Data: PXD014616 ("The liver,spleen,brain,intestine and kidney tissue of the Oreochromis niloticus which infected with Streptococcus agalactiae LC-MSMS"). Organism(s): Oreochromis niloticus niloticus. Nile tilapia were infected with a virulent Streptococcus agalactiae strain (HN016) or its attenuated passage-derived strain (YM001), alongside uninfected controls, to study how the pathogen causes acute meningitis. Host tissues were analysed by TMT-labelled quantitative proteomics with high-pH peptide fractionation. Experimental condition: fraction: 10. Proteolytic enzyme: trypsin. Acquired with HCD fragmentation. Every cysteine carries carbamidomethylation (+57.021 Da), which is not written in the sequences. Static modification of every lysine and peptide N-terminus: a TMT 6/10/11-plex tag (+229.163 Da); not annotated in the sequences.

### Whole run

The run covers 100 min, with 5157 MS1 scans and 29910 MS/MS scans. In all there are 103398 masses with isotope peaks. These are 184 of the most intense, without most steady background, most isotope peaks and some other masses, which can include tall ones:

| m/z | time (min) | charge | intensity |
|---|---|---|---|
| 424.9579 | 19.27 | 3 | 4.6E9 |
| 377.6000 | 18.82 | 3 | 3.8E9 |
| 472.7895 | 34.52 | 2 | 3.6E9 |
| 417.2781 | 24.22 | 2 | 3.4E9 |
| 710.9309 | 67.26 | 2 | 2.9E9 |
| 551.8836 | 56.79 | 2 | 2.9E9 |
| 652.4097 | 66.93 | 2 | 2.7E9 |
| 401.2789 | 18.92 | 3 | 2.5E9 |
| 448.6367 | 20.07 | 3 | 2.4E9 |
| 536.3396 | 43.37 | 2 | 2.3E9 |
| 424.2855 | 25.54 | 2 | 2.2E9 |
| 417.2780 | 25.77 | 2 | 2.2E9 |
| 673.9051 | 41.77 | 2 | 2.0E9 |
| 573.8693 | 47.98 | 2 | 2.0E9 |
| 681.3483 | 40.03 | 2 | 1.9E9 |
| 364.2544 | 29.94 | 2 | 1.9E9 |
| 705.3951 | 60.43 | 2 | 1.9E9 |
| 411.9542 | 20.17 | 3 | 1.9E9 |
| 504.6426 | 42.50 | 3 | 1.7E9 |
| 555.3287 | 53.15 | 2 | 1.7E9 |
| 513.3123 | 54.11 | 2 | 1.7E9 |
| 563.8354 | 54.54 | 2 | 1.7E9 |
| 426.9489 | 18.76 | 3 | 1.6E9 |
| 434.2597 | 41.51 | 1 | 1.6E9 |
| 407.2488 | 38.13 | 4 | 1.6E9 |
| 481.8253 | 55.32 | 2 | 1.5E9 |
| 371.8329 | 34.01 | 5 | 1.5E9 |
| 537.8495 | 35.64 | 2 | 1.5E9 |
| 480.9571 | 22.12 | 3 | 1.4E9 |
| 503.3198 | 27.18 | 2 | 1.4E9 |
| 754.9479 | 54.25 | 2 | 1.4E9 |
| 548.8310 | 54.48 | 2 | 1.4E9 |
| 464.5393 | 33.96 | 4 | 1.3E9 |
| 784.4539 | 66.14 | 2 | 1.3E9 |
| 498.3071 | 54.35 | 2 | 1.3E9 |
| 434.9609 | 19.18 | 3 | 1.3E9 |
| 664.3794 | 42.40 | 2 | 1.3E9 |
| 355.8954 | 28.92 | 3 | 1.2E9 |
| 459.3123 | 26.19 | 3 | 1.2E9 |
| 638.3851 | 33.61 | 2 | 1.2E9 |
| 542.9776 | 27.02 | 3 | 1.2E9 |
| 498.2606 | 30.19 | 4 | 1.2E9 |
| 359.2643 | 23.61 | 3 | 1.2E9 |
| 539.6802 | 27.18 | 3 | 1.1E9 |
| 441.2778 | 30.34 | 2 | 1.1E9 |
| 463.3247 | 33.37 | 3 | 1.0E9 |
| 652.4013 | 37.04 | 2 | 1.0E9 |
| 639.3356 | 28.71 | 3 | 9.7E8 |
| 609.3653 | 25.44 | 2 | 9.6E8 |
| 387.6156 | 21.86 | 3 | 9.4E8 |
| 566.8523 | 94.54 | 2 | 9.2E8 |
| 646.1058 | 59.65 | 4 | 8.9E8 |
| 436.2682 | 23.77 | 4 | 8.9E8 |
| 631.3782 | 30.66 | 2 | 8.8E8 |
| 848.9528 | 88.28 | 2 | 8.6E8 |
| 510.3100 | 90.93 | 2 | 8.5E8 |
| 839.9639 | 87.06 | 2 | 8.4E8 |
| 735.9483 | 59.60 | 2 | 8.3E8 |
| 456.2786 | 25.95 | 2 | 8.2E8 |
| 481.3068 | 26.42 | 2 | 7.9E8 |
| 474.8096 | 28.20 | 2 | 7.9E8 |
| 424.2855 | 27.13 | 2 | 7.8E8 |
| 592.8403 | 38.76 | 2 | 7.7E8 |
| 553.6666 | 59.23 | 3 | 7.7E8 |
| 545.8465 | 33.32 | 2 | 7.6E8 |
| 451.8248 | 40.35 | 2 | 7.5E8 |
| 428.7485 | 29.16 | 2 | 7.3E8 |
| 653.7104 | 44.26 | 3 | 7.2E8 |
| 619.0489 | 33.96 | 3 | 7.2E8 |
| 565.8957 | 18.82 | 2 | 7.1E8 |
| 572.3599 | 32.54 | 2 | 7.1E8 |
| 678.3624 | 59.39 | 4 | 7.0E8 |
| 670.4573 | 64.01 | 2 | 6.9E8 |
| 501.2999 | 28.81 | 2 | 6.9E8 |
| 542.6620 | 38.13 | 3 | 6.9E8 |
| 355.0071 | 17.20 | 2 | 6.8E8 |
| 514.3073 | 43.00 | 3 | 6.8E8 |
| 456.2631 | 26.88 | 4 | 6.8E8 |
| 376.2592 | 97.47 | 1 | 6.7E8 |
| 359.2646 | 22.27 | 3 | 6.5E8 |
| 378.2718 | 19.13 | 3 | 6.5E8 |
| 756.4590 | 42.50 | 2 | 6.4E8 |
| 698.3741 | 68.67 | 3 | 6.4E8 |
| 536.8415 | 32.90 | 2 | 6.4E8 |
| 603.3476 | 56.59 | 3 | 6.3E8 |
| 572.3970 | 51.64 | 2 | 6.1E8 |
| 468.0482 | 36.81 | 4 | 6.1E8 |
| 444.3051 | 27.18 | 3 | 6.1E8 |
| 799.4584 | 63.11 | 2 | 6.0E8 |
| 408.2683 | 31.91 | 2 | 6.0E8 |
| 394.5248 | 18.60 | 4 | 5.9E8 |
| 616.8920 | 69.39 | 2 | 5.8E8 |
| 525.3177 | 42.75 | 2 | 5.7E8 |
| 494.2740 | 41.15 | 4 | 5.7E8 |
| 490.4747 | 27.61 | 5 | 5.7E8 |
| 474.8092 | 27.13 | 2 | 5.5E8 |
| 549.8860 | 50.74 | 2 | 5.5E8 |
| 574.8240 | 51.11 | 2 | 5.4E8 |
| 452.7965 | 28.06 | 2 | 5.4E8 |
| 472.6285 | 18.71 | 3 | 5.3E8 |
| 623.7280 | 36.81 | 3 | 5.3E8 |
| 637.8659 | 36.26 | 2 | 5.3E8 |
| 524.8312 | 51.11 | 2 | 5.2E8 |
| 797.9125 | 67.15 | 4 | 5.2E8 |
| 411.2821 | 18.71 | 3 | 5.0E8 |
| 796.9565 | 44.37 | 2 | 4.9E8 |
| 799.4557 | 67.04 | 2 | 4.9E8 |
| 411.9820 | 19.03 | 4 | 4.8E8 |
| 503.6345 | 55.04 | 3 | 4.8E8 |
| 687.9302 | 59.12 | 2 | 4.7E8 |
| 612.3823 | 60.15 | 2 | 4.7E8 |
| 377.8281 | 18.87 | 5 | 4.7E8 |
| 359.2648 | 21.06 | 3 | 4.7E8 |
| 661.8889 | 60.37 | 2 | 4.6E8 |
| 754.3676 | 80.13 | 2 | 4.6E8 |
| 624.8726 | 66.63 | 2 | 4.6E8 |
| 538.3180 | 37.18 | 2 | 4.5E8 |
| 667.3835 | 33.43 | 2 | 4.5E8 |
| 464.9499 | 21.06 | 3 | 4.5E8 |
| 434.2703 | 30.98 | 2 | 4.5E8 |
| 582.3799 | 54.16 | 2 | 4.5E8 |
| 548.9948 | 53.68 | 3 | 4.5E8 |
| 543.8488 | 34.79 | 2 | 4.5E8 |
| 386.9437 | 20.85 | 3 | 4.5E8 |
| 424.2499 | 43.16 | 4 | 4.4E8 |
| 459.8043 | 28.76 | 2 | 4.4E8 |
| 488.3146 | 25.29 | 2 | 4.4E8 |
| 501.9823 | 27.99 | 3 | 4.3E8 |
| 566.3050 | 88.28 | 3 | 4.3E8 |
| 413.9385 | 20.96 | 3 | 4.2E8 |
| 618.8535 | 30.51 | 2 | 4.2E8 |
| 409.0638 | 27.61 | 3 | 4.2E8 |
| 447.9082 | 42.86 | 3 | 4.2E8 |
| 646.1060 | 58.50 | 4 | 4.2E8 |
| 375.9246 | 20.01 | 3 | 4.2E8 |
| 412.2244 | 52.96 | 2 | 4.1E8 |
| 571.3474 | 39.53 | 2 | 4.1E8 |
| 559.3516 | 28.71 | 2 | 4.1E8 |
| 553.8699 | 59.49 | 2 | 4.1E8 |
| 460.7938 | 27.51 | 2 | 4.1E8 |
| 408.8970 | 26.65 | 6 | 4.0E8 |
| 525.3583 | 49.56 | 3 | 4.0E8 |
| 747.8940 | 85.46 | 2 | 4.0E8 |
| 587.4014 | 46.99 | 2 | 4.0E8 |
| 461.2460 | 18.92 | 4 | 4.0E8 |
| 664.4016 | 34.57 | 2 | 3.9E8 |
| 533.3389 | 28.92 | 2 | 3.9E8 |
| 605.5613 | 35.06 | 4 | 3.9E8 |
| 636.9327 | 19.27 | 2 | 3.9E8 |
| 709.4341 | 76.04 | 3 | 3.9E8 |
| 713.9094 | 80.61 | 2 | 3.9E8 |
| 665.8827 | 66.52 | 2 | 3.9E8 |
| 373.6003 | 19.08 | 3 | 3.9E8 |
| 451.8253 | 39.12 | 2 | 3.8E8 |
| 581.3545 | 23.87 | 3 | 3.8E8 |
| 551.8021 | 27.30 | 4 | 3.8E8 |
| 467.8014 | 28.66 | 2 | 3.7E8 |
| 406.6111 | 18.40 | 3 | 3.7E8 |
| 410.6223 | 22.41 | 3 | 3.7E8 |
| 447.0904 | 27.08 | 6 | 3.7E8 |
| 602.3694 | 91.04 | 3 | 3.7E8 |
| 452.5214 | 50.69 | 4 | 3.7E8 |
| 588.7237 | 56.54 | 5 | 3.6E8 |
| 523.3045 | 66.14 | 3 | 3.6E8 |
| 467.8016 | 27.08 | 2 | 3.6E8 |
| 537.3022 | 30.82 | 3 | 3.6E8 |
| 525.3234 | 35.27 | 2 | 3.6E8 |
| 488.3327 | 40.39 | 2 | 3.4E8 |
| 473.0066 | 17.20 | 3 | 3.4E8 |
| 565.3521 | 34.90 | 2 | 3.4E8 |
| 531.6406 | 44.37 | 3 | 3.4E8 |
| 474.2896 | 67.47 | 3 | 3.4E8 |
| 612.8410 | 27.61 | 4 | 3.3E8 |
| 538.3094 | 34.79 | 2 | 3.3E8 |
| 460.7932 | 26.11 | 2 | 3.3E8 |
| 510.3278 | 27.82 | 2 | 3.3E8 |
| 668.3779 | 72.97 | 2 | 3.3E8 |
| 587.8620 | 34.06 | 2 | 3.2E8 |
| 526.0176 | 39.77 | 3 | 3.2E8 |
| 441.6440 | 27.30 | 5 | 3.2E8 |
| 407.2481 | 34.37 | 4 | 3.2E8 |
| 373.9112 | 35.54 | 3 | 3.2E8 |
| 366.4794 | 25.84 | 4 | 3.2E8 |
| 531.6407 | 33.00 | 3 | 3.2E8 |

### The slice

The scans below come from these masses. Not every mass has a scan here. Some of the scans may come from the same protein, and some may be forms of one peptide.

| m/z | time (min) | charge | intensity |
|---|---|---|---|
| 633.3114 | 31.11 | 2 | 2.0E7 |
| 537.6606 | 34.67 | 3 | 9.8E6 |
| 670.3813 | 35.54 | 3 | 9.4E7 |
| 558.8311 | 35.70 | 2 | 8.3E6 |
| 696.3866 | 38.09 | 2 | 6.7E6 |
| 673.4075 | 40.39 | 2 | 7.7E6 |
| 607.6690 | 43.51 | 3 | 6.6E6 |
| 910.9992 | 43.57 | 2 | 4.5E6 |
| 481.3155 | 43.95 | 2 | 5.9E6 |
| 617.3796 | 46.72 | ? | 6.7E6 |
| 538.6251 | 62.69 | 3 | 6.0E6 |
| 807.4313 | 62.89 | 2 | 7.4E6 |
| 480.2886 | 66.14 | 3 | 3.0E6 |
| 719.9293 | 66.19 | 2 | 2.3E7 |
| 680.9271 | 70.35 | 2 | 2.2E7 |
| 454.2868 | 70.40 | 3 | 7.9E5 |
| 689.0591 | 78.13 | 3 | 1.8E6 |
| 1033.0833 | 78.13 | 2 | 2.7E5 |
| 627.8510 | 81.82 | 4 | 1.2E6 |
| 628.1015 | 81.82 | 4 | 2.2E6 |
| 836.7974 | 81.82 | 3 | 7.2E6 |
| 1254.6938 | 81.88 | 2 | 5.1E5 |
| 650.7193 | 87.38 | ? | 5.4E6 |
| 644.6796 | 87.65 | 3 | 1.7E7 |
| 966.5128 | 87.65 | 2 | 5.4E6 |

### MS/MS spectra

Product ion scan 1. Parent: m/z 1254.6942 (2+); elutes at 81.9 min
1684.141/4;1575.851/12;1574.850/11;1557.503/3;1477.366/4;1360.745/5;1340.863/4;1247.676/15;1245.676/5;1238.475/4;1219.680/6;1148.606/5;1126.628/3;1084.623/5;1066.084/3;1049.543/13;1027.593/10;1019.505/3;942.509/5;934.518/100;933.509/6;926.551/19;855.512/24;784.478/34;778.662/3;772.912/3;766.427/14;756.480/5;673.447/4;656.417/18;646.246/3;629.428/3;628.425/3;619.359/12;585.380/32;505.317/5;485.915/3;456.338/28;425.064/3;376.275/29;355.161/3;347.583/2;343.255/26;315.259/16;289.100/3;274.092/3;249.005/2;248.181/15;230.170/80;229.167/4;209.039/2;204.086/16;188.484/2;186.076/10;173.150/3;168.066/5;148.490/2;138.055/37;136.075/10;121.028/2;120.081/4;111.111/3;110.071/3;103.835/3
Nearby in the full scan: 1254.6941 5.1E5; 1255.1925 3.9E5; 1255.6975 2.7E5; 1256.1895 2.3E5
Proposed sequence: LLEAQAATGYIVDPAFNEK
Est. probability: 0.99
From: Desmoplakin a (DSP, I3JTG4)
Peak labels: 120.081 [imm(F)], 136.075 [imm(Y)], 230.170 [intact tag], 315.259 [a1], 343.255 [b1], 376.275 [y1], 456.338 [b2], 505.317 [y2], 585.380 [b3], 619.359 [y3], 628.425 [a4], 656.417 [b4], 756.480 [a5], 766.427 [y4], 784.478 [b5], 855.512 [b6], 926.551 [b7], 934.518 [y6], 1027.593 [b8], 1049.543 [y7], 1084.623 [b9], 1148.606 [y8], 1219.680 [a10], 1245.676 [precursor-H2O^2+], 1247.676 [b10], 1574.850 [b13], 1575.851 [b13 iso1]

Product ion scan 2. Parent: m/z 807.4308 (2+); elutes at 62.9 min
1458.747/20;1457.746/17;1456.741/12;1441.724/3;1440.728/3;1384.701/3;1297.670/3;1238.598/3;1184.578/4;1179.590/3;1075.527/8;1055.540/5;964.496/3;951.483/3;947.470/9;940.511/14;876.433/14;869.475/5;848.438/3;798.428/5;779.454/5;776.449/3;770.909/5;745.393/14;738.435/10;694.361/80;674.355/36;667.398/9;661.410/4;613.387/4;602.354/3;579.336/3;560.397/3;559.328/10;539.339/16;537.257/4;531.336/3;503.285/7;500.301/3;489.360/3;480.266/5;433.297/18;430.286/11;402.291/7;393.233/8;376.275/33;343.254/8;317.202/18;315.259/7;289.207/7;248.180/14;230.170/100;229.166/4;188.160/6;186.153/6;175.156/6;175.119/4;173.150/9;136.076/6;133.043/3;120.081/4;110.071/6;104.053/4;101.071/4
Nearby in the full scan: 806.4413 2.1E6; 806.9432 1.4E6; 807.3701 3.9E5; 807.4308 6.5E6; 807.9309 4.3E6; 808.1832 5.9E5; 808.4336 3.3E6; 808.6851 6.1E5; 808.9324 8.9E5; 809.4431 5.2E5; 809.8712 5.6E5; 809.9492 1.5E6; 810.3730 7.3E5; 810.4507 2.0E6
Proposed sequence: SLEDAMAQYK
Est. probability: 0.99
From: Desmoplakin a (DSP, I3JTG4)
Peak labels: 101.071 [imm(Q)], 104.053 [imm(M)], 136.076 [imm(Y)], 230.170 [intact tag], 289.207 [a1], 317.202 [b1], 376.275 [y1], 402.291 [a2], 430.286 [b2], 531.336 [a3], 539.339 [y2], 559.328 [b3], 667.398 [y3], 674.355 [b4], 738.435 [y4], 745.393 [b5], 798.428 [precursor-H2O^2+], 848.438 [a6], 869.475 [y5], 876.433 [b6], 940.511 [y6], 947.470 [b7], 1055.540 [y7], 1075.527 [b8], 1184.578 [y8], 1238.598 [b9], 1297.670 [y9]

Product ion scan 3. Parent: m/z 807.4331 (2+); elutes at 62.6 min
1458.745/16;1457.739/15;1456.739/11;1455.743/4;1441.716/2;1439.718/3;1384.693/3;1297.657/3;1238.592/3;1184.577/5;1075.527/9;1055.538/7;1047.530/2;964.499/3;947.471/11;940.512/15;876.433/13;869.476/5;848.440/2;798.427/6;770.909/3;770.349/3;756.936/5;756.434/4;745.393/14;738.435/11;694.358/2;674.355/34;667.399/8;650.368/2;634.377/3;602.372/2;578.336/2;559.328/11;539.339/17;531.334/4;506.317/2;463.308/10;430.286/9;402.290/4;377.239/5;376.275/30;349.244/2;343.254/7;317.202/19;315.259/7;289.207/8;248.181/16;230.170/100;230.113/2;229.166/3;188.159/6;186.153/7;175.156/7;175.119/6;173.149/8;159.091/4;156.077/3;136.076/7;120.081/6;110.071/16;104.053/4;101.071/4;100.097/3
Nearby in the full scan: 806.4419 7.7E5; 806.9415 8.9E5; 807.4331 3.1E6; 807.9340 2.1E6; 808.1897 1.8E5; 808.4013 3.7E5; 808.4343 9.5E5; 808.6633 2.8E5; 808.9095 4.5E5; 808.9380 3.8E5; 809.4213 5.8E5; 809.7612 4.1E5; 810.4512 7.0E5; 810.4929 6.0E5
Same precursor as scan 2 and at about the same time. Shared peaks include that scan's y2, y3, y4, y5, y6, y7, y8 and y9.
Proposed sequence: SLEDAMAQYK
Est. probability: 0.99
From: Desmoplakin a (DSP, I3JTG4)
Peak labels: 101.071 [imm(Q)], 104.053 [imm(M)], 136.076 [imm(Y)], 230.170 [intact tag], 289.207 [a1], 317.202 [b1], 376.275 [y1], 402.290 [a2], 430.286 [b2], 531.334 [a3], 539.339 [y2], 559.328 [b3], 650.368 [y3-NH3], 667.399 [y3], 674.355 [b4], 738.435 [y4], 745.393 [b5], 798.427 [precursor-H2O^2+], 848.440 [a6], 869.476 [y5], 876.433 [b6], 940.512 [y6], 947.471 [b7], 1047.530 [a8], 1055.538 [y7], 1075.527 [b8], 1184.577 [y8], 1238.592 [b9], 1297.657 [y9]

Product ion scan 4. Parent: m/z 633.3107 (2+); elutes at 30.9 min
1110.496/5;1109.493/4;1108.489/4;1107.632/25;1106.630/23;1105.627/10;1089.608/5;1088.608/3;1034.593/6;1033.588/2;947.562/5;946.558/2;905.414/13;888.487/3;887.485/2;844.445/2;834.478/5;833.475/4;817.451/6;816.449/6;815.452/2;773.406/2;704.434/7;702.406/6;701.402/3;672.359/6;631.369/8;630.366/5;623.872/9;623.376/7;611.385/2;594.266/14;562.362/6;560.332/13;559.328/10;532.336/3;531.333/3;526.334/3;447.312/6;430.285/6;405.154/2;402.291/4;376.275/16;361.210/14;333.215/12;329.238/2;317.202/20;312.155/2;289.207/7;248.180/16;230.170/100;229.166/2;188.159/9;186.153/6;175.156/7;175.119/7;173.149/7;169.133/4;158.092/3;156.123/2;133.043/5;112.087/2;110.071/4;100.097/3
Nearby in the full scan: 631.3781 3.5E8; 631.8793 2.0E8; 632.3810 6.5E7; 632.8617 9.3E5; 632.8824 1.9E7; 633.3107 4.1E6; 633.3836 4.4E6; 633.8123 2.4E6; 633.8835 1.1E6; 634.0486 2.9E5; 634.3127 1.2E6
Proposed sequence: MPVDTACSR
Est. probability: 0.90
From: Desmoplakin a (DSP, I3JTG4)
Peak labels: 112.087 [imm(R-NH3)], 133.043 [imm(C(cam))], 158.092 [y1-NH3], 175.119 [y1], 230.170 [intact tag], 333.215 [a1], 361.210 [b1], 405.154 [y3-NH3], 594.266 [y5], 672.359 [b4], 773.406 [b5], 816.449 [a6], 817.451 [a6 iso1], 844.445 [b6], 905.414 [y8]

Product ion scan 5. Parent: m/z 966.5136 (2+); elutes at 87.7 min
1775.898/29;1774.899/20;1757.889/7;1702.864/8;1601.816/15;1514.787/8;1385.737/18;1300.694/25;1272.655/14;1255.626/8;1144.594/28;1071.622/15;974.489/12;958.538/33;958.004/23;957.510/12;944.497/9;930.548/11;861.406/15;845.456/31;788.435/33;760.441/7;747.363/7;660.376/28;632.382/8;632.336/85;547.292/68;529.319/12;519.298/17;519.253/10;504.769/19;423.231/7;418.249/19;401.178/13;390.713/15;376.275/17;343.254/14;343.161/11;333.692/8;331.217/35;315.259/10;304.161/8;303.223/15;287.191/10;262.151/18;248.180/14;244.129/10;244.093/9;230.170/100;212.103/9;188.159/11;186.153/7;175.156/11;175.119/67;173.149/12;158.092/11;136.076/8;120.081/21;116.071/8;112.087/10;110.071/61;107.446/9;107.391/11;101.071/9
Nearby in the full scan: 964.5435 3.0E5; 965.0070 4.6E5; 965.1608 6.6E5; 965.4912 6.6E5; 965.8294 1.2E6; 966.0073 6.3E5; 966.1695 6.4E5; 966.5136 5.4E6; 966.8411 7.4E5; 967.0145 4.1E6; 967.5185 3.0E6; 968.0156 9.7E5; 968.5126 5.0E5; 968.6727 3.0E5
Proposed sequence: TSELQGLINDLTNER
Est. probability: 0.99
From: Desmoplakin a (DSP, I3JTG4)
Peak labels: 101.071 [imm(Q)], 112.087 [imm(R-NH3)], 158.092 [y1-NH3], 175.119 [y1], 230.170 [intact tag], 244.093 [NE internal], 303.223 [a1], 304.161 [y2], 331.217 [b1], 343.161 [IND internal], 401.178 [y3-NH3], 418.249 [b2], 519.253 [y4], 519.298 [a3], 547.292 [b3], 632.336 [y5], 632.382 [a4], 660.376 [b4], 747.363 [y6], 760.441 [a5], 788.435 [b5], 845.456 [b6], 861.406 [y7], 930.548 [a7], 957.510 [precursor-H2O^2+], 958.004 [precursor-NH3^2+], 958.538 [b7], 974.489 [y8], 1071.622 [b8], 1144.594 [y10], 1255.626 [y11-NH3], 1272.655 [y11], 1300.694 [b10], 1385.737 [y12], 1514.787 [y13], 1601.816 [y14]

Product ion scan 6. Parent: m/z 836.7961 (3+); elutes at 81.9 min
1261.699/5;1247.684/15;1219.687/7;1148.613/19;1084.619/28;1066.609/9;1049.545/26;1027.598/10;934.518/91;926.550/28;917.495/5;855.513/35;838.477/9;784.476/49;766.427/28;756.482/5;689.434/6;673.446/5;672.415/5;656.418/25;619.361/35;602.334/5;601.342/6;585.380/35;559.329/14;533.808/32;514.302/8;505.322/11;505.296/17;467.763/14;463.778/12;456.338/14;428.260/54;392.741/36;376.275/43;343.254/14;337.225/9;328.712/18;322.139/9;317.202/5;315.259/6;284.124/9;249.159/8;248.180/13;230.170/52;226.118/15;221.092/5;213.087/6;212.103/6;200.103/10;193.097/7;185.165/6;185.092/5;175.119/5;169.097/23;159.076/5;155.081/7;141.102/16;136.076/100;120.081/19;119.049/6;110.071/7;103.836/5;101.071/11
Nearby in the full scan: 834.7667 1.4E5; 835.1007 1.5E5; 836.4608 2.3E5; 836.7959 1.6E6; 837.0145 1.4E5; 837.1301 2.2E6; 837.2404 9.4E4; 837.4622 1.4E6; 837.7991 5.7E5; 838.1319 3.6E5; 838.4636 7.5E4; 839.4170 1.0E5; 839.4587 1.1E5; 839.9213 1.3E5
Same neutral mass as scan 1, in a different charge state and at about the same time. The peaks in common include that scan's b10, y1, y2, y3, y4, y6, y7 and y8.
Proposed sequence: LLEAQAATGYIVDPAFNEK
Est. probability: 0.99
From: Desmoplakin a (DSP, I3JTG4)
Peak labels: 101.071 [imm(Q)], 120.081 [imm(F)], 136.076 [imm(Y)], 141.102 [PA-CO internal], 159.076 [TG internal], 169.097 [PA internal], 185.092 [DP-CO internal], 193.097 [GY-CO internal], 200.103 [AQ internal], 213.087 [DP internal], 221.092 [GY internal], 230.170 [intact tag], 284.124 [DPA internal], 315.259 [a1], 322.139 [TGY internal], 343.254 [b1], 376.275 [y1], 456.338 [b2], 467.763 [y6^2+], 505.322 [y2], 585.380 [b3], 602.334 [y3-NH3], 619.361 [y3], 656.418 [b4], 756.482 [a5], 766.427 [y4], 784.476 [b5], 855.513 [b6], 917.495 [y6-NH3], 926.550 [b7], 934.518 [y6], 1027.598 [b8], 1049.545 [y7], 1066.609 [b9-H2O], 1084.619 [b9], 1148.613 [y8], 1219.687 [a10], 1247.684 [b10], 1261.699 [y9]

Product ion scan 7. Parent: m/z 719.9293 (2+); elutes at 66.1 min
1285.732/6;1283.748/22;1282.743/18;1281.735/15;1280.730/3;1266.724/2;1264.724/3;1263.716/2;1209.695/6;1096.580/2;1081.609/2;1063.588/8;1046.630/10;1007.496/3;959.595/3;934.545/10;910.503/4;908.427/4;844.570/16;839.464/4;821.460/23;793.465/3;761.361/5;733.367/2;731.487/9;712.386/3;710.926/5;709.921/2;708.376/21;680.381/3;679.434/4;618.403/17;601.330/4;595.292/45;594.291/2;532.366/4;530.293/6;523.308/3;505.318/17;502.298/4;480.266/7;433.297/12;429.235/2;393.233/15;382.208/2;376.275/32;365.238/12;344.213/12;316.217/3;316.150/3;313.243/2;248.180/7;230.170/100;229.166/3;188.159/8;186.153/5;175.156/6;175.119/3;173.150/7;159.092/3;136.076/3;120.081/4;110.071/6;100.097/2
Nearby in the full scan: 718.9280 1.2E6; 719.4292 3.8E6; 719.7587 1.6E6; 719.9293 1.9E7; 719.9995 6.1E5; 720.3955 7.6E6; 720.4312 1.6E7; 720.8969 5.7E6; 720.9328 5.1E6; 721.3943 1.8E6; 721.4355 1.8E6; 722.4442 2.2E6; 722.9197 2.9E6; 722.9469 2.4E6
Proposed sequence: YSDLLLEK
Est. probability: 0.99
From: Desmoplakin a (DSP, I3JTG4)
Peak labels: 136.076 [imm(Y)], 230.170 [intact tag], 316.150 [SDL internal], 365.238 [a1], 376.275 [y1], 393.233 [b1], 429.235 [SDLL internal], 480.266 [b2], 505.318 [y2], 595.292 [b3], 618.403 [y3], 680.381 [a4], 708.376 [b4], 710.926 [precursor-H2O^2+], 731.487 [y4], 793.465 [a5], 821.460 [b5], 844.570 [y5], 934.545 [b6], 959.595 [y6], 1046.630 [y7], 1063.588 [b7]
Probable co-eluting peptide: NWACFVGK, 2+, precursor 720.40. Ions: 433.297 [y2], 530.293 [b2], 532.366 [y3], 601.330 [b3], 679.434 [y4], 761.361 [b4], 839.464 [y5], 908.427 [b5], 910.503 [y6], 1007.496 [b6], 1096.580 [y7]

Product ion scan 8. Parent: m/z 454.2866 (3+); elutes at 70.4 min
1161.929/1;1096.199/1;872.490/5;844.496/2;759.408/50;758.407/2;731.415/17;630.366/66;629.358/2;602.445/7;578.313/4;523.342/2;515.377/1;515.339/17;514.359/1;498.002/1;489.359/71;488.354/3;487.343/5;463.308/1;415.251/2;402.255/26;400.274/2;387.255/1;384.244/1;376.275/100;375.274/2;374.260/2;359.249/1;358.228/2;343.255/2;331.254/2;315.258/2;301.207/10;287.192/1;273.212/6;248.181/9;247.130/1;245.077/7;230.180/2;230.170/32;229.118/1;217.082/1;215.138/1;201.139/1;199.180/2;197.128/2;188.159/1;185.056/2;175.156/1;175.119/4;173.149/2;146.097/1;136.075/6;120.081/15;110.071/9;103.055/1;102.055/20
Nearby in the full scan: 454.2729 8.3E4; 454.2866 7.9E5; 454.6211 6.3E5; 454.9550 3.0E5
Proposed sequence: ATLDELLK
Est. probability: 0.99
From: Desmoplakin a (DSP, I3JTG4)
Peak labels: 102.055 [imm(E)], 197.128 [TL-H2O internal], 215.138 [TL internal], 217.082 [DE-CO internal], 229.118 [LD internal], 230.170 [intact tag], 245.077 [DE internal], 273.212 [a1], 301.207 [b1], 359.249 [y1-NH3], 374.260 [a2], 376.275 [y1], 384.244 [b2-H2O], 402.255 [b2], 415.251 [y5-NH3^2+], 487.343 [a3], 489.359 [y2], 515.339 [b3], 602.445 [y3], 630.366 [b4], 731.415 [a5], 759.408 [b5], 844.496 [a6], 872.490 [b6]

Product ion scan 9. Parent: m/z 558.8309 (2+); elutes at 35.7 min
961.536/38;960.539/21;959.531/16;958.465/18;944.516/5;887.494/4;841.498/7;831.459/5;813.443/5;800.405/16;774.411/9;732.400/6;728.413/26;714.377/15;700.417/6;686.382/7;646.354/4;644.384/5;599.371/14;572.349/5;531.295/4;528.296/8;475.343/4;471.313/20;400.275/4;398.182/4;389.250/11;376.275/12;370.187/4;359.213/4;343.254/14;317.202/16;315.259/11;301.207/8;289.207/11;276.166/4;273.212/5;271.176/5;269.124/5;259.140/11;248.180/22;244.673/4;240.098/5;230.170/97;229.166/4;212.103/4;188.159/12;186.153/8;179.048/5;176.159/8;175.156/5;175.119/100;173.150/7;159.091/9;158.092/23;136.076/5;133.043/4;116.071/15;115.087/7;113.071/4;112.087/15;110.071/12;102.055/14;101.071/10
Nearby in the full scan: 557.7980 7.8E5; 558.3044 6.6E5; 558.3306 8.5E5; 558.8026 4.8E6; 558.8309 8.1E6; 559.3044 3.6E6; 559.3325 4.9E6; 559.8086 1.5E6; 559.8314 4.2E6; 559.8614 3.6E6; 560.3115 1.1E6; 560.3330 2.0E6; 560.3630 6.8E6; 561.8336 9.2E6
Proposed sequence: LQQELTR
Est. probability: 0.95
From: Desmoplakin a (DSP, I3JTG4)
Peak labels: 101.071 [imm(Q)], 102.055 [imm(E)], 112.087 [imm(R-NH3)], 158.092 [y1-NH3], 175.119 [y1], 230.170 [intact tag], 259.140 [y2-NH3], 276.166 [y2], 315.259 [a1], 343.254 [b1], 389.250 [y3], 471.313 [b2], 599.371 [b3], 646.354 [y5], 700.417 [a4], 728.413 [b4], 774.411 [y6], 841.498 [b5]

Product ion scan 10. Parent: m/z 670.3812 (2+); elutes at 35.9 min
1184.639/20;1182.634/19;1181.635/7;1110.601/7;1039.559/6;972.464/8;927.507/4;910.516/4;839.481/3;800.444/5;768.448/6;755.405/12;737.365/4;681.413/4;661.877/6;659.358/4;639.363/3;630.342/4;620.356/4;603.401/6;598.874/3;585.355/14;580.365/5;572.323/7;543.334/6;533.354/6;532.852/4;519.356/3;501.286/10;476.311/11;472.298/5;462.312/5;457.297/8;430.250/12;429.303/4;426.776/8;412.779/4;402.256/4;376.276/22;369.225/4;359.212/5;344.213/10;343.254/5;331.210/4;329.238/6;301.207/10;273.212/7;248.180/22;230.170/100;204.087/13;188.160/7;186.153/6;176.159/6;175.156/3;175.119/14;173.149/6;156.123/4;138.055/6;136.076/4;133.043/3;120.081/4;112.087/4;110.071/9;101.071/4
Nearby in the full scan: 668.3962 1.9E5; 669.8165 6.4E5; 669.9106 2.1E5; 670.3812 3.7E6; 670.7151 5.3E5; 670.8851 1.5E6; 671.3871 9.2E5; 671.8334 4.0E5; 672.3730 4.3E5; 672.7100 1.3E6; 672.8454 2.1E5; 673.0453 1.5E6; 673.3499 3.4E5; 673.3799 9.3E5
Proposed sequence: AEAASTGFK
Est. probability: 0.99
From: Desmoplakin a (DSP, I3JTG4)
Peak labels: 120.081 [imm(F)], 230.170 [intact tag], 273.212 [a1], 301.207 [b1], 376.276 [y1], 402.256 [a2], 430.250 [b2], 501.286 [b3], 572.323 [b4], 580.365 [y3], 659.358 [b5], 661.877 [precursor-NH3^2+], 681.413 [y4], 768.448 [y5], 839.481 [y6], 910.516 [y7], 1039.559 [y8]

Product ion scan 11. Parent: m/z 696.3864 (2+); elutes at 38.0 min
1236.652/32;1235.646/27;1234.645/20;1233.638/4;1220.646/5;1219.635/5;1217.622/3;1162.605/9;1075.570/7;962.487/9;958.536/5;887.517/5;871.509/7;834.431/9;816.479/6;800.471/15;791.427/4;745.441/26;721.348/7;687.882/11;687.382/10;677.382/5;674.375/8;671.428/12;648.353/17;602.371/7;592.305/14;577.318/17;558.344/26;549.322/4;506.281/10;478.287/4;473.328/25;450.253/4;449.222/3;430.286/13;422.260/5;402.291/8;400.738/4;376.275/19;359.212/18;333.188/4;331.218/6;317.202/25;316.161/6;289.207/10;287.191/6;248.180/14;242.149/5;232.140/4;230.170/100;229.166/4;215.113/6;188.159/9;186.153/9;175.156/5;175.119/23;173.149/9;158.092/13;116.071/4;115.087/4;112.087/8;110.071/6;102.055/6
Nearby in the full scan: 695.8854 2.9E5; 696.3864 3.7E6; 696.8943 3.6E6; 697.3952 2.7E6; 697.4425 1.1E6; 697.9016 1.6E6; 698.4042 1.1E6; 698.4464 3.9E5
Proposed sequence: SIQIEASTTGR
Est. probability: 0.99
From: Desmoplakin a (DSP, I3JTG4)
Peak labels: 102.055 [imm(E)], 112.087 [imm(R-NH3)], 158.092 [y1-NH3], 175.119 [y1], 215.113 [y2-NH3], 230.170 [intact tag], 232.140 [y2], 289.207 [a1], 316.161 [y3-NH3], 317.202 [b1], 333.188 [y3], 402.291 [a2], 430.286 [b2], 558.344 [b3], 592.305 [y6], 671.428 [b4], 687.382 [precursor-H2O^2+], 687.882 [precursor-H2O^2+ iso1], 721.348 [y7], 800.471 [b5], 834.431 [y8], 871.509 [b6], 958.536 [b7], 962.487 [y9], 1075.570 [y10]

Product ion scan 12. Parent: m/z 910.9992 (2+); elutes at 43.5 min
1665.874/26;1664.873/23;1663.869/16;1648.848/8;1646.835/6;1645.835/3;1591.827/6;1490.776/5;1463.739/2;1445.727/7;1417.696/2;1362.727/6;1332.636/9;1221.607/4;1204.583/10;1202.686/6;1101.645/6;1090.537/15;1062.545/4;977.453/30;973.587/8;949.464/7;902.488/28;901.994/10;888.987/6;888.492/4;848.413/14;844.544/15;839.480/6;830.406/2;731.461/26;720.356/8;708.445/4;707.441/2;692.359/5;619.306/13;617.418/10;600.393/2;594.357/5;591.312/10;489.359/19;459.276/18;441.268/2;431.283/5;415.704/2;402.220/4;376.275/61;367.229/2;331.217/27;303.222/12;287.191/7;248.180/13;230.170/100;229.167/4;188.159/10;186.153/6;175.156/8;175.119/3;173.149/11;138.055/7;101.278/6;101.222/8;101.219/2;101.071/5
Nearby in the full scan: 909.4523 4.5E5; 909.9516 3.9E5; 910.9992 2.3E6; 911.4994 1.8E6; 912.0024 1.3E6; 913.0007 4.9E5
Proposed sequence: TQCTQEINQLK
Est. probability: 0.99
From: Desmoplakin a (DSP, I3JTG4)
Peak labels: 101.071 [imm(Q)], 230.170 [intact tag], 303.222 [a1], 331.217 [b1], 376.275 [y1], 431.283 [a2], 441.268 [b2-H2O], 459.276 [b2], 489.359 [y2], 591.312 [a3], 600.393 [y3-NH3], 617.418 [y3], 619.306 [b3], 692.359 [a4], 720.356 [b4], 731.461 [y4], 830.406 [b5-H2O], 844.544 [y5], 848.413 [b5], 901.994 [precursor-H2O^2+], 902.488 [precursor-NH3^2+], 949.464 [a6], 973.587 [y6], 977.453 [b6], 1062.545 [a7], 1090.537 [b7], 1101.645 [y7], 1202.686 [y8], 1204.583 [b8], 1332.636 [b9], 1362.727 [y9], 1445.727 [b10], 1490.776 [y10]

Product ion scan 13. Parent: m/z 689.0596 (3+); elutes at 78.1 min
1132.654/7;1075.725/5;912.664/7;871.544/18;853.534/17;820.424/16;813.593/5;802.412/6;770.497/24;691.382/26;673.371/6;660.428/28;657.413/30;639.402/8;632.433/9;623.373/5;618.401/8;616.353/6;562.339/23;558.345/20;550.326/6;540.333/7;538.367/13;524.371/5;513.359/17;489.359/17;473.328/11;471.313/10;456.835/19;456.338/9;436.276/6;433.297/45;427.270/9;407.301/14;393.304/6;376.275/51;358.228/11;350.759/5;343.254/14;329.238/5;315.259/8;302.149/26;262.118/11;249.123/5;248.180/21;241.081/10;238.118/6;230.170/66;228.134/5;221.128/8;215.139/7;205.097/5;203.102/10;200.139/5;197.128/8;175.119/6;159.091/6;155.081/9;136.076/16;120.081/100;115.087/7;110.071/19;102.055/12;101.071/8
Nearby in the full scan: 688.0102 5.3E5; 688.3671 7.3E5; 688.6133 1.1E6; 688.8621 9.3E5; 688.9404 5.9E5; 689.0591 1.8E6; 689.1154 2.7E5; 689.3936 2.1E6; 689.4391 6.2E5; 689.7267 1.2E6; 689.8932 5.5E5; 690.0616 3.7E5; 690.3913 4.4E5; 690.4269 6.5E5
Proposed sequence: QISVLTFNLEEEGK
Est. probability: 0.99
From: Desmoplakin a (DSP, I3JTG4)
Peak labels: 101.071 [imm(Q)], 102.055 [imm(E)], 120.081 [imm(F)], 197.128 [LT-H2O internal], 200.139 [NL-CO internal], 215.139 [LT internal], 221.128 [TF-CO internal], 228.134 [NL internal], 230.170 [intact tag], 249.123 [TF internal], 262.118 [FN internal], 358.228 [b1], 376.275 [y1], 433.297 [y2], 471.313 [b2], 540.333 [b3-H2O], 558.345 [b3], 562.339 [y3], 639.402 [b4-H2O], 657.413 [b4], 673.371 [y4-H2O], 691.382 [y4], 770.497 [b5], 802.412 [y5-H2O], 820.424 [y5], 853.534 [b6-H2O], 871.544 [b6], 1132.654 [b8]

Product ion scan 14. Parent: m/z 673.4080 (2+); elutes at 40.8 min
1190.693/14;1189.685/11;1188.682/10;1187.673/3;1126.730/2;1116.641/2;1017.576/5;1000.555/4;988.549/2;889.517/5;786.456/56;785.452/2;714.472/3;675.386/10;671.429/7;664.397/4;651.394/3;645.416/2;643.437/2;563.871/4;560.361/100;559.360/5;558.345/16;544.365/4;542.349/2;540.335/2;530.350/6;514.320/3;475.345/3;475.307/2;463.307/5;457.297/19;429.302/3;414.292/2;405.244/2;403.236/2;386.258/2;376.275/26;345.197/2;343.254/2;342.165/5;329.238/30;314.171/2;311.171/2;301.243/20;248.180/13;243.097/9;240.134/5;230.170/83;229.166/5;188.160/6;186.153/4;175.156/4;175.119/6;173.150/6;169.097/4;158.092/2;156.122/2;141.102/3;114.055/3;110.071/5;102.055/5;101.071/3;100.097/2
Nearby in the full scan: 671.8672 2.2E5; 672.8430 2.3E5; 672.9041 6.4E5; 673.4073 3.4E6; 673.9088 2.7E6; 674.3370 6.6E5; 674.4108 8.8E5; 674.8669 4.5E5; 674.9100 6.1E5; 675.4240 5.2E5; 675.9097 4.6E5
Proposed sequence: VQTIDPSK
Est. probability: 0.99
From: Desmoplakin a (DSP, I3JTG4)
Peak labels: 101.071 [imm(Q)], 230.170 [intact tag], 301.243 [a1], 329.238 [b1], 376.275 [y1], 429.302 [a2], 457.297 [b2], 463.307 [y2], 530.350 [a3], 540.335 [b3-H2O], 542.349 [y3-H2O], 558.345 [b3], 560.361 [y3], 643.437 [a4], 664.397 [precursor-H2O^2+], 671.429 [b4], 675.386 [y4], 786.456 [b5], 889.517 [y6], 1000.555 [y7-NH3], 1017.576 [y7]

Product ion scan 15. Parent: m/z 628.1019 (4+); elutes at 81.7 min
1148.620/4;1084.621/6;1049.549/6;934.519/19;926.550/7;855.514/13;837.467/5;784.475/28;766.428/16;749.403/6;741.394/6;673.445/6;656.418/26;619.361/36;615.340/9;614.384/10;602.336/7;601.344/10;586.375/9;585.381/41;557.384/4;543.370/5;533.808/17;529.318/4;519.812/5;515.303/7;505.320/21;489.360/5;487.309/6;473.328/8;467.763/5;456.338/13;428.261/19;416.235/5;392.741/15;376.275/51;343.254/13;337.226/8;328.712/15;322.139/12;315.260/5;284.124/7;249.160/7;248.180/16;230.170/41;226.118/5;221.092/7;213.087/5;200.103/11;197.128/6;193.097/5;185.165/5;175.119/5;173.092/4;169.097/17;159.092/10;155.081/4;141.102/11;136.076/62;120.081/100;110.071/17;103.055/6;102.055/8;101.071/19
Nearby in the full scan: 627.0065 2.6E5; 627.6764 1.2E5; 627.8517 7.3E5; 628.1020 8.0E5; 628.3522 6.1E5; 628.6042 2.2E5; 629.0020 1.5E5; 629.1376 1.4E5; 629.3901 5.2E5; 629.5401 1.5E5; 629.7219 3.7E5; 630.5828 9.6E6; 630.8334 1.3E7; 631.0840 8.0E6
Proposed sequence: LLEAQAATGYIVDPAFNEK via the M+1 peak
Est. probability: 0.99
From: Desmoplakin a (DSP, I3JTG4)
Peak labels: 101.071 [imm(Q)], 102.055 [imm(E)], 120.081 [imm(F)], 136.076 [imm(Y)], 141.102 [PA-CO internal], 155.081 [AT-H2O internal], 169.097 [PA internal], 173.092 [AT internal], 193.097 [GY-CO internal], 200.103 [AQ internal], 213.087 [DP internal], 221.092 [GY internal], 230.170 [intact tag], 284.124 [DPA internal], 315.260 [a1], 322.139 [TGY internal], 343.254 [b1], 376.275 [y1], 456.338 [b2], 467.763 [y6^2+], 487.309 [y2-H2O], 505.320 [y2], 557.384 [a3], 585.381 [b3], 602.336 [y3-NH3], 619.361 [y3], 656.418 [b4], 741.394 [y11^2+], 749.403 [y4-NH3], 766.428 [y4], 784.475 [b5], 837.467 [y5], 855.514 [b6], 926.550 [b7], 934.519 [y6], 1049.549 [y7], 1084.621 [b9], 1148.620 [y8]

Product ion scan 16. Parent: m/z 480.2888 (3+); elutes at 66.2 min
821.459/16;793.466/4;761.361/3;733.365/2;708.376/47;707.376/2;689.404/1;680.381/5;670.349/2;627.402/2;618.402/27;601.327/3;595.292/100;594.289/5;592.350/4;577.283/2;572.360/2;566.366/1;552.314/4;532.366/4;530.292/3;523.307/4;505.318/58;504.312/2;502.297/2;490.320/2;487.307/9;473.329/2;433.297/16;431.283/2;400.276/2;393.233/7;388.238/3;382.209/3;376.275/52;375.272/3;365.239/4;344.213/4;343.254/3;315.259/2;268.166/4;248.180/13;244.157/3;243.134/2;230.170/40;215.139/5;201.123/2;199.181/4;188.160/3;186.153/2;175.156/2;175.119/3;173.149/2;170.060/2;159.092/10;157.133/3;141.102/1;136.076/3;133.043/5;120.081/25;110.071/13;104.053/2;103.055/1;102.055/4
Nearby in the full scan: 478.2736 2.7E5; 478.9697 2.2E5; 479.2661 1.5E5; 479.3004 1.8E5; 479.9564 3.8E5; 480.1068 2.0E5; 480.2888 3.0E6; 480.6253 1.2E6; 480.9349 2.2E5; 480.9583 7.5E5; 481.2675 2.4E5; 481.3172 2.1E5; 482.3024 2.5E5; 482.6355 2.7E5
Same neutral mass as scan 7, at another charge and at about the same time. Shared peaks include that scan's b1, b3, b4, b5, y1, y2 and y3.
Proposed sequence: YSDLLLEK
Est. probability: 0.99
From: Desmoplakin a (DSP, I3JTG4)
Peak labels: 102.055 [imm(E)], 136.076 [imm(Y)], 215.139 [LE-CO internal], 230.170 [intact tag], 243.134 [LE internal], 244.157 [y2-H2O^2+], 365.239 [a1], 376.275 [y1], 393.233 [b1], 487.307 [y2-H2O], 505.318 [y2], 577.283 [b3-H2O], 595.292 [b3], 618.402 [y3], 680.381 [a4], 708.376 [b4], 793.466 [a5], 821.459 [b5]

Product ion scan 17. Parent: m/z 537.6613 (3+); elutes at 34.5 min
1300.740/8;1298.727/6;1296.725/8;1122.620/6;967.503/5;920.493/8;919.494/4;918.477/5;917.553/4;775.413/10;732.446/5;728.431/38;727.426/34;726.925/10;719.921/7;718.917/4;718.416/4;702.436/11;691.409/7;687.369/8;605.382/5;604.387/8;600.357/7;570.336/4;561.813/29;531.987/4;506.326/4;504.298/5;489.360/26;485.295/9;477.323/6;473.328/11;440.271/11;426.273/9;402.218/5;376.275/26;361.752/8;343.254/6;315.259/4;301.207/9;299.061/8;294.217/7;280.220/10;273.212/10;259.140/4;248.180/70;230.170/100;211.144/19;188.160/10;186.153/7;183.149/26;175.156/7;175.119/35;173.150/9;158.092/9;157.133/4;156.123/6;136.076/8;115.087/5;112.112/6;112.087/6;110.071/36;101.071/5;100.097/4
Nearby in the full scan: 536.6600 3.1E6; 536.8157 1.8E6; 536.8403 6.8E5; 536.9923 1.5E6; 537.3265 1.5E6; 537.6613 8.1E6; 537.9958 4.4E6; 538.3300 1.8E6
Proposed sequence: KYEQDLK
Est. probability: 0.99
From: Desmoplakin a (DSP, I3JTG4)
Peak labels: 101.071 [imm(Q)], 136.076 [imm(Y)], 230.170 [intact tag], 294.217 [b1^2+], 376.275 [y1], 440.271 [b3^2+], 489.360 [y2], 504.298 [b4^2+], 531.987 [precursor-NH3^3+], 561.813 [b5^2+], 604.387 [y3], 732.446 [y4], 1122.620 [b5]

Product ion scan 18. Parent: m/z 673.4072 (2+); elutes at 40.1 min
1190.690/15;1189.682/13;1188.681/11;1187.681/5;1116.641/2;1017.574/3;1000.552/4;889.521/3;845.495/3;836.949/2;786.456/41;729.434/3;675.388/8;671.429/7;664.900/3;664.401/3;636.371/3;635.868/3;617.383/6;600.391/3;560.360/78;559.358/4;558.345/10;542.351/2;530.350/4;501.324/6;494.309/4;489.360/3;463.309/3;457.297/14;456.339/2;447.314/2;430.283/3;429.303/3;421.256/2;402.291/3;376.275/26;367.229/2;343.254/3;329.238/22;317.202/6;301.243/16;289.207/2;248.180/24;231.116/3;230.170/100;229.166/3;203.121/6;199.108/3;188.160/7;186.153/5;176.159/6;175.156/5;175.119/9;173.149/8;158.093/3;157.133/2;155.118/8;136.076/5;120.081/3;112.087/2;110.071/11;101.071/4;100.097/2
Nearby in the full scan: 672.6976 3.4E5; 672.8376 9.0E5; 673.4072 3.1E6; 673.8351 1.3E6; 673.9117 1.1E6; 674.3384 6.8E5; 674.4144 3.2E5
The same precursor as scan 14. Shared peaks include scan 14's b4, b5, y1, y2, y3, y4, y6 and y7.
Proposed sequence: VQTIDPSK
Est. probability: 0.99
From: Desmoplakin a (DSP, I3JTG4)
Peak labels: 101.071 [imm(Q)], 230.170 [intact tag], 301.243 [a1], 329.238 [b1], 376.275 [y1], 429.303 [a2], 457.297 [b2], 463.309 [y2], 530.350 [a3], 542.351 [y3-H2O], 558.345 [b3], 560.360 [y3], 664.401 [precursor-H2O^2+], 664.900 [precursor-NH3^2+], 671.429 [b4], 675.388 [y4], 786.456 [b5], 889.521 [y6], 1000.552 [y7-NH3], 1017.574 [y7]

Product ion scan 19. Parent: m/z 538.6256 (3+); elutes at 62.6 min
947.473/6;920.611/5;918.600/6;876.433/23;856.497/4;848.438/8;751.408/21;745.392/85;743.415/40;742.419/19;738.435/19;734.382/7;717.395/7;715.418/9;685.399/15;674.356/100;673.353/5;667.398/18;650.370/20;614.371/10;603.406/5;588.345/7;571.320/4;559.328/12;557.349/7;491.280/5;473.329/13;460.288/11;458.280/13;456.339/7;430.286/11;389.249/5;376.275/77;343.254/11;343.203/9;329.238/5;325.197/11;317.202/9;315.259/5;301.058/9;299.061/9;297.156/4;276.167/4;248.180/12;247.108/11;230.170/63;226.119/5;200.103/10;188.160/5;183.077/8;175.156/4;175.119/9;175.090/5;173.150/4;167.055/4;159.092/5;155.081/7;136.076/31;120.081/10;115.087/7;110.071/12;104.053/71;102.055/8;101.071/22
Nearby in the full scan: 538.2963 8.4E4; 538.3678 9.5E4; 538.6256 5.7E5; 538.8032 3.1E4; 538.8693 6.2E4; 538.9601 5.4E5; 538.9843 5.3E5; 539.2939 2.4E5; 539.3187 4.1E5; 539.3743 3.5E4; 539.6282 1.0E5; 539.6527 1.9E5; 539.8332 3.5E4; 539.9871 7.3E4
The same neutral mass as scan 3, in a different charge state and at about the same time. The peaks in common include that scan's b3, b4, b5, b6, b7, y1, y3 and y4.
Proposed sequence: SLEDAMAQYK
Est. probability: 0.99
From: Desmoplakin a (DSP, I3JTG4)
Peak labels: 101.071 [imm(Q)], 102.055 [imm(E)], 104.053 [imm(M)], 136.076 [imm(Y)], 200.103 [AQ internal], 230.170 [intact tag], 317.202 [b1], 376.275 [y1], 430.286 [b2], 559.328 [b3], 650.370 [y3-NH3], 667.398 [y3], 674.356 [b4], 717.395 [a5], 738.435 [y4], 745.392 [b5], 848.438 [a6], 876.433 [b6], 947.473 [b7]

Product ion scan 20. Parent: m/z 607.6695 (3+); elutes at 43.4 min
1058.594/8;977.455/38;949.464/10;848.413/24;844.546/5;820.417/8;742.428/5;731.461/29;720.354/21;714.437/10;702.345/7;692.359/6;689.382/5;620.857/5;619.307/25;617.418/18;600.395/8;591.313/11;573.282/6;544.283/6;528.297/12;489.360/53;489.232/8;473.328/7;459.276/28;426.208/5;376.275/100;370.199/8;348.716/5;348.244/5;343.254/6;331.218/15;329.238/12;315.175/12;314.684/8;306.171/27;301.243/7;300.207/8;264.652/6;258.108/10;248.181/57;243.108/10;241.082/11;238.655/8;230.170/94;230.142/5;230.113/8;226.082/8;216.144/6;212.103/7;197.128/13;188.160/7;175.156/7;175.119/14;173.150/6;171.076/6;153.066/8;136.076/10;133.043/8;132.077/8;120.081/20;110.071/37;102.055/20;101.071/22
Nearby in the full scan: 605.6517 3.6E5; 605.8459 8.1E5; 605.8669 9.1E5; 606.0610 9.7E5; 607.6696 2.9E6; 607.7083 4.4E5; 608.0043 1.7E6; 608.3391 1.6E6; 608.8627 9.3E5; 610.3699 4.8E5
The same neutral mass as scan 12, in a different charge state and at about the same time. Shared peaks include that scan's b4, b5, b6, y1, y2, y3, y4 and y5.
Proposed sequence: TQCTQEINQLK
Est. probability: 0.99
From: Desmoplakin a (DSP, I3JTG4)
Peak labels: 101.071 [imm(Q)], 102.055 [imm(E)], 133.043 [imm(C(cam))], 230.170 [intact tag], 331.218 [b1], 376.275 [y1], 459.276 [b2], 489.360 [y2], 591.313 [a3], 600.395 [y3-NH3], 617.418 [y3], 619.307 [b3], 692.359 [a4], 702.345 [b4-H2O], 714.437 [y4-NH3], 720.354 [b4], 731.461 [y4], 820.417 [a5], 844.546 [y5], 848.413 [b5], 949.464 [a6], 977.455 [b6]

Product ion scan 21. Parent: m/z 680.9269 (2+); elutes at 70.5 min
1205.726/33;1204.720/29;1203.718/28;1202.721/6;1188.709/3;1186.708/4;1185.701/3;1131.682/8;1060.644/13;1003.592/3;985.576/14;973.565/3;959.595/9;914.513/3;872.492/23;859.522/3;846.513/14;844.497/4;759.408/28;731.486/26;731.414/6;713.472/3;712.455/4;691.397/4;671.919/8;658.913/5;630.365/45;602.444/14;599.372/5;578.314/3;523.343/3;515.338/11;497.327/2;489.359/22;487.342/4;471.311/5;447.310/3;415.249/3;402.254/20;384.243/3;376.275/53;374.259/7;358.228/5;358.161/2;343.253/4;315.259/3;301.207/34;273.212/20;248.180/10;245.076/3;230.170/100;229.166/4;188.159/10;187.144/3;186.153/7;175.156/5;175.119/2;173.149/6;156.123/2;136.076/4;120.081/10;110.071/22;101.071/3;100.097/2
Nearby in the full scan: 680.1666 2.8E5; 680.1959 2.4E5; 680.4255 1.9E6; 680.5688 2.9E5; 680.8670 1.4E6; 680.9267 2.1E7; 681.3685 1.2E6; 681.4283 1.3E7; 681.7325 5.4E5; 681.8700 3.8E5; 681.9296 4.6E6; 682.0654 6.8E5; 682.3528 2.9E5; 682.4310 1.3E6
Same neutral mass as scan 8, in a different charge state and at about the same time. Recurring here: that scan's b2, b3, b4, b5, b6, y1, y2 and y3.
Proposed sequence: ATLDELLK
Est. probability: 0.99
From: Desmoplakin a (DSP, I3JTG4)
Peak labels: 230.170 [intact tag], 245.076 [DE internal], 273.212 [a1], 301.207 [b1], 358.161 [LDE internal], 374.259 [a2], 376.275 [y1], 384.243 [b2-H2O], 402.254 [b2], 415.249 [y5-NH3^2+], 487.342 [a3], 489.359 [y2], 497.327 [b3-H2O], 515.338 [b3], 602.444 [y3], 630.365 [b4], 671.919 [precursor-H2O^2+], 713.472 [y4-H2O], 731.414 [a5], 731.486 [y4], 759.408 [b5], 844.497 [a6], 846.513 [y5], 872.492 [b6], 959.595 [y6], 985.576 [b7], 1060.644 [y7]

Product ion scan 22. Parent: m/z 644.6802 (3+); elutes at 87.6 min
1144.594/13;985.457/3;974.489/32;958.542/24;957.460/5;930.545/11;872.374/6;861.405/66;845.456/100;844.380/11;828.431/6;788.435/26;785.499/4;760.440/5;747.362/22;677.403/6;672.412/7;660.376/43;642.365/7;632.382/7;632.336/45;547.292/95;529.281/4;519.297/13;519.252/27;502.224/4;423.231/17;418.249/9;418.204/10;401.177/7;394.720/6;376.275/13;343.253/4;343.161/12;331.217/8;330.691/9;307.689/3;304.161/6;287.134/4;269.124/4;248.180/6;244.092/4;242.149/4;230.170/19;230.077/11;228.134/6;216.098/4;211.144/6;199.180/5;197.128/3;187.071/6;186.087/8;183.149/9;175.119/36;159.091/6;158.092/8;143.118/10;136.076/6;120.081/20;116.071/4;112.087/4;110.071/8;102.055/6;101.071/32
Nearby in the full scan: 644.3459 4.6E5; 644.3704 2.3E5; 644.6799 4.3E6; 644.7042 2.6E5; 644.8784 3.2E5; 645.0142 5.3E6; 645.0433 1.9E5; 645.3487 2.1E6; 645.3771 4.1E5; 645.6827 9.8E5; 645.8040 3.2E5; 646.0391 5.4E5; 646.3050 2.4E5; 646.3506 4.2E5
Same neutral mass as scan 5, at another charge and at about the same time. Recurring here: scan 5's y1, y2, y4, y5, y6, y7, y8 and y10.
Proposed sequence: TSELQGLINDLTNER
Est. probability: 0.99
From: Desmoplakin a (DSP, I3JTG4)
Peak labels: 101.071 [imm(Q)], 102.055 [imm(E)], 112.087 [imm(R-NH3)], 158.092 [y1-NH3], 175.119 [y1], 186.087 [QG internal], 216.098 [TN internal], 228.134 [IN internal], 230.077 [ND internal], 230.170 [intact tag], 242.149 [LQ internal], 244.092 [NE internal], 287.134 [y2-NH3], 304.161 [y2], 331.217 [b1], 343.161 [IND internal], 401.177 [y3-NH3], 418.204 [y3], 418.249 [b2], 502.224 [y4-NH3], 519.252 [y4], 519.297 [a3], 529.281 [b3-H2O], 547.292 [b3], 632.336 [y5], 632.382 [a4], 642.365 [b4-H2O], 660.376 [b4], 747.362 [y6], 760.440 [a5], 788.435 [b5], 828.431 [b6-NH3], 844.380 [y7-NH3], 845.456 [b6], 861.405 [y7], 930.545 [a7], 957.460 [y8-NH3], 958.542 [b7], 974.489 [y8], 1144.594 [y10]

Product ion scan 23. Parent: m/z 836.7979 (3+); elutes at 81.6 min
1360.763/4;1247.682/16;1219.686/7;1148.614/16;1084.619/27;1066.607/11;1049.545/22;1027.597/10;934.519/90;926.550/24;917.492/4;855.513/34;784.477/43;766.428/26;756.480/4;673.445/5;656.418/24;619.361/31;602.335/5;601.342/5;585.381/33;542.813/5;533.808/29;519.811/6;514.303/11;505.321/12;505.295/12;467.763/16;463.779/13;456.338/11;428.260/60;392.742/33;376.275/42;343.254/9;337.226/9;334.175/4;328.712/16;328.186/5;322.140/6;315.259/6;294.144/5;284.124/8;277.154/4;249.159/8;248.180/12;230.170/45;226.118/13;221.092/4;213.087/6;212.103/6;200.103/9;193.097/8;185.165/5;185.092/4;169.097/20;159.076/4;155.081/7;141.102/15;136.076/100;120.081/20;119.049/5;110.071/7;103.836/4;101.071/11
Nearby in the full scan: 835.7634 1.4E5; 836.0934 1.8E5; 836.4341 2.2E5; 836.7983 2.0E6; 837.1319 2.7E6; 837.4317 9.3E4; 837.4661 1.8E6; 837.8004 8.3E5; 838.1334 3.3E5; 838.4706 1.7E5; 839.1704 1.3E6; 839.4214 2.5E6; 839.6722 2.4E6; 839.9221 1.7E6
The same neutral mass as scan 1, in a different charge state and at about the same time. The peaks in common include that scan's b10, y1, y2, y3, y4, y6, y7 and y8.
Proposed sequence: LLEAQAATGYIVDPAFNEK
Est. probability: 0.99
From: Desmoplakin a (DSP, I3JTG4)
Peak labels: 101.071 [imm(Q)], 120.081 [imm(F)], 136.076 [imm(Y)], 141.102 [PA-CO internal], 159.076 [TG internal], 169.097 [PA internal], 185.092 [DP-CO internal], 193.097 [GY-CO internal], 200.103 [AQ internal], 213.087 [DP internal], 221.092 [GY internal], 230.170 [intact tag], 249.159 [YI-CO internal], 277.154 [YI internal], 284.124 [DPA internal], 315.259 [a1], 322.140 [TGY internal], 328.186 [IVD internal], 334.175 [GYI internal], 343.254 [b1], 376.275 [y1], 456.338 [b2], 467.763 [y6^2+], 505.321 [y2], 585.381 [b3], 602.335 [y3-NH3], 619.361 [y3], 656.418 [b4], 756.480 [a5], 766.428 [y4], 784.477 [b5], 855.513 [b6], 917.492 [y6-NH3], 926.550 [b7], 934.519 [y6], 1027.597 [b8], 1049.545 [y7], 1066.607 [b9-H2O], 1084.619 [b9], 1148.614 [y8], 1219.686 [a10], 1247.682 [b10], 1360.763 [b11]

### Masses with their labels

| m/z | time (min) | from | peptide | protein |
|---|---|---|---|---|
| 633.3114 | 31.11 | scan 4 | MPVDTACSR | DSP |
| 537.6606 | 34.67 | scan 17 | KYEQDLK | DSP |
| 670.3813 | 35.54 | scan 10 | AEAASTGFK | DSP |
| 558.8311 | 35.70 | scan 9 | LQQELTR | DSP |
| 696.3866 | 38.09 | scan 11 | SIQIEASTTGR | DSP |
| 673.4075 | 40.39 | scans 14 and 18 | VQTIDPSK | DSP |
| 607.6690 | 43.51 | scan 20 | TQCTQEINQLK | DSP |
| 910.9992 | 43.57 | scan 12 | TQCTQEINQLK | DSP |
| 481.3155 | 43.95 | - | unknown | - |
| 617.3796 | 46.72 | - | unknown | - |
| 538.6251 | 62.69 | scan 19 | SLEDAMAQYK | DSP |
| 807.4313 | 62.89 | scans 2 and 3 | SLEDAMAQYK | DSP |
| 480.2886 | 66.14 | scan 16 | YSDLLLEK | DSP |
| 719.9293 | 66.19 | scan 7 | YSDLLLEK | DSP |
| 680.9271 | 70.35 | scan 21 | ATLDELLK | DSP |
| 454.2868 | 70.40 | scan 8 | ATLDELLK | DSP |
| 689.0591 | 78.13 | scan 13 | QISVLTFNLEEEGK | DSP |
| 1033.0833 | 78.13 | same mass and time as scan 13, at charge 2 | QISVLTFNLEEEGK | DSP |
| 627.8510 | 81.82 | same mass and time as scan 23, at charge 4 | LLEAQAATGYIVDPAFNEK | DSP |
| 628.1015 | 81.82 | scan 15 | LLEAQAATGYIVDPAFNEK via the M+1 peak | DSP |
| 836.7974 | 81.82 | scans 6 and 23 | LLEAQAATGYIVDPAFNEK | DSP |
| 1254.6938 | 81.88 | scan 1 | LLEAQAATGYIVDPAFNEK | DSP |
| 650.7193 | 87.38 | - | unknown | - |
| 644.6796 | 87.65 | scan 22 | TSELQGLINDLTNER | DSP |
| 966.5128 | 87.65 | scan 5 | TSELQGLINDLTNER | DSP |

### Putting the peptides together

- Scans 1, 2, 3, 4, 5, 6, 7, 8, 9, 10, 11, 12, 13, 14, 15, 16, 17, 18, 19, 20, 21, 22 and 23: 13 peptides of Desmoplakin a (DSP, I3JTG4). These scans cover residues 1065-1074, 1205-1215, 1330-1343, 1465-1482, 1516-1522, 1611-1625, 1653-1660, 1806-1813, 1837-1844, 1896-1923 and 1937-1945 of its 2714 residues.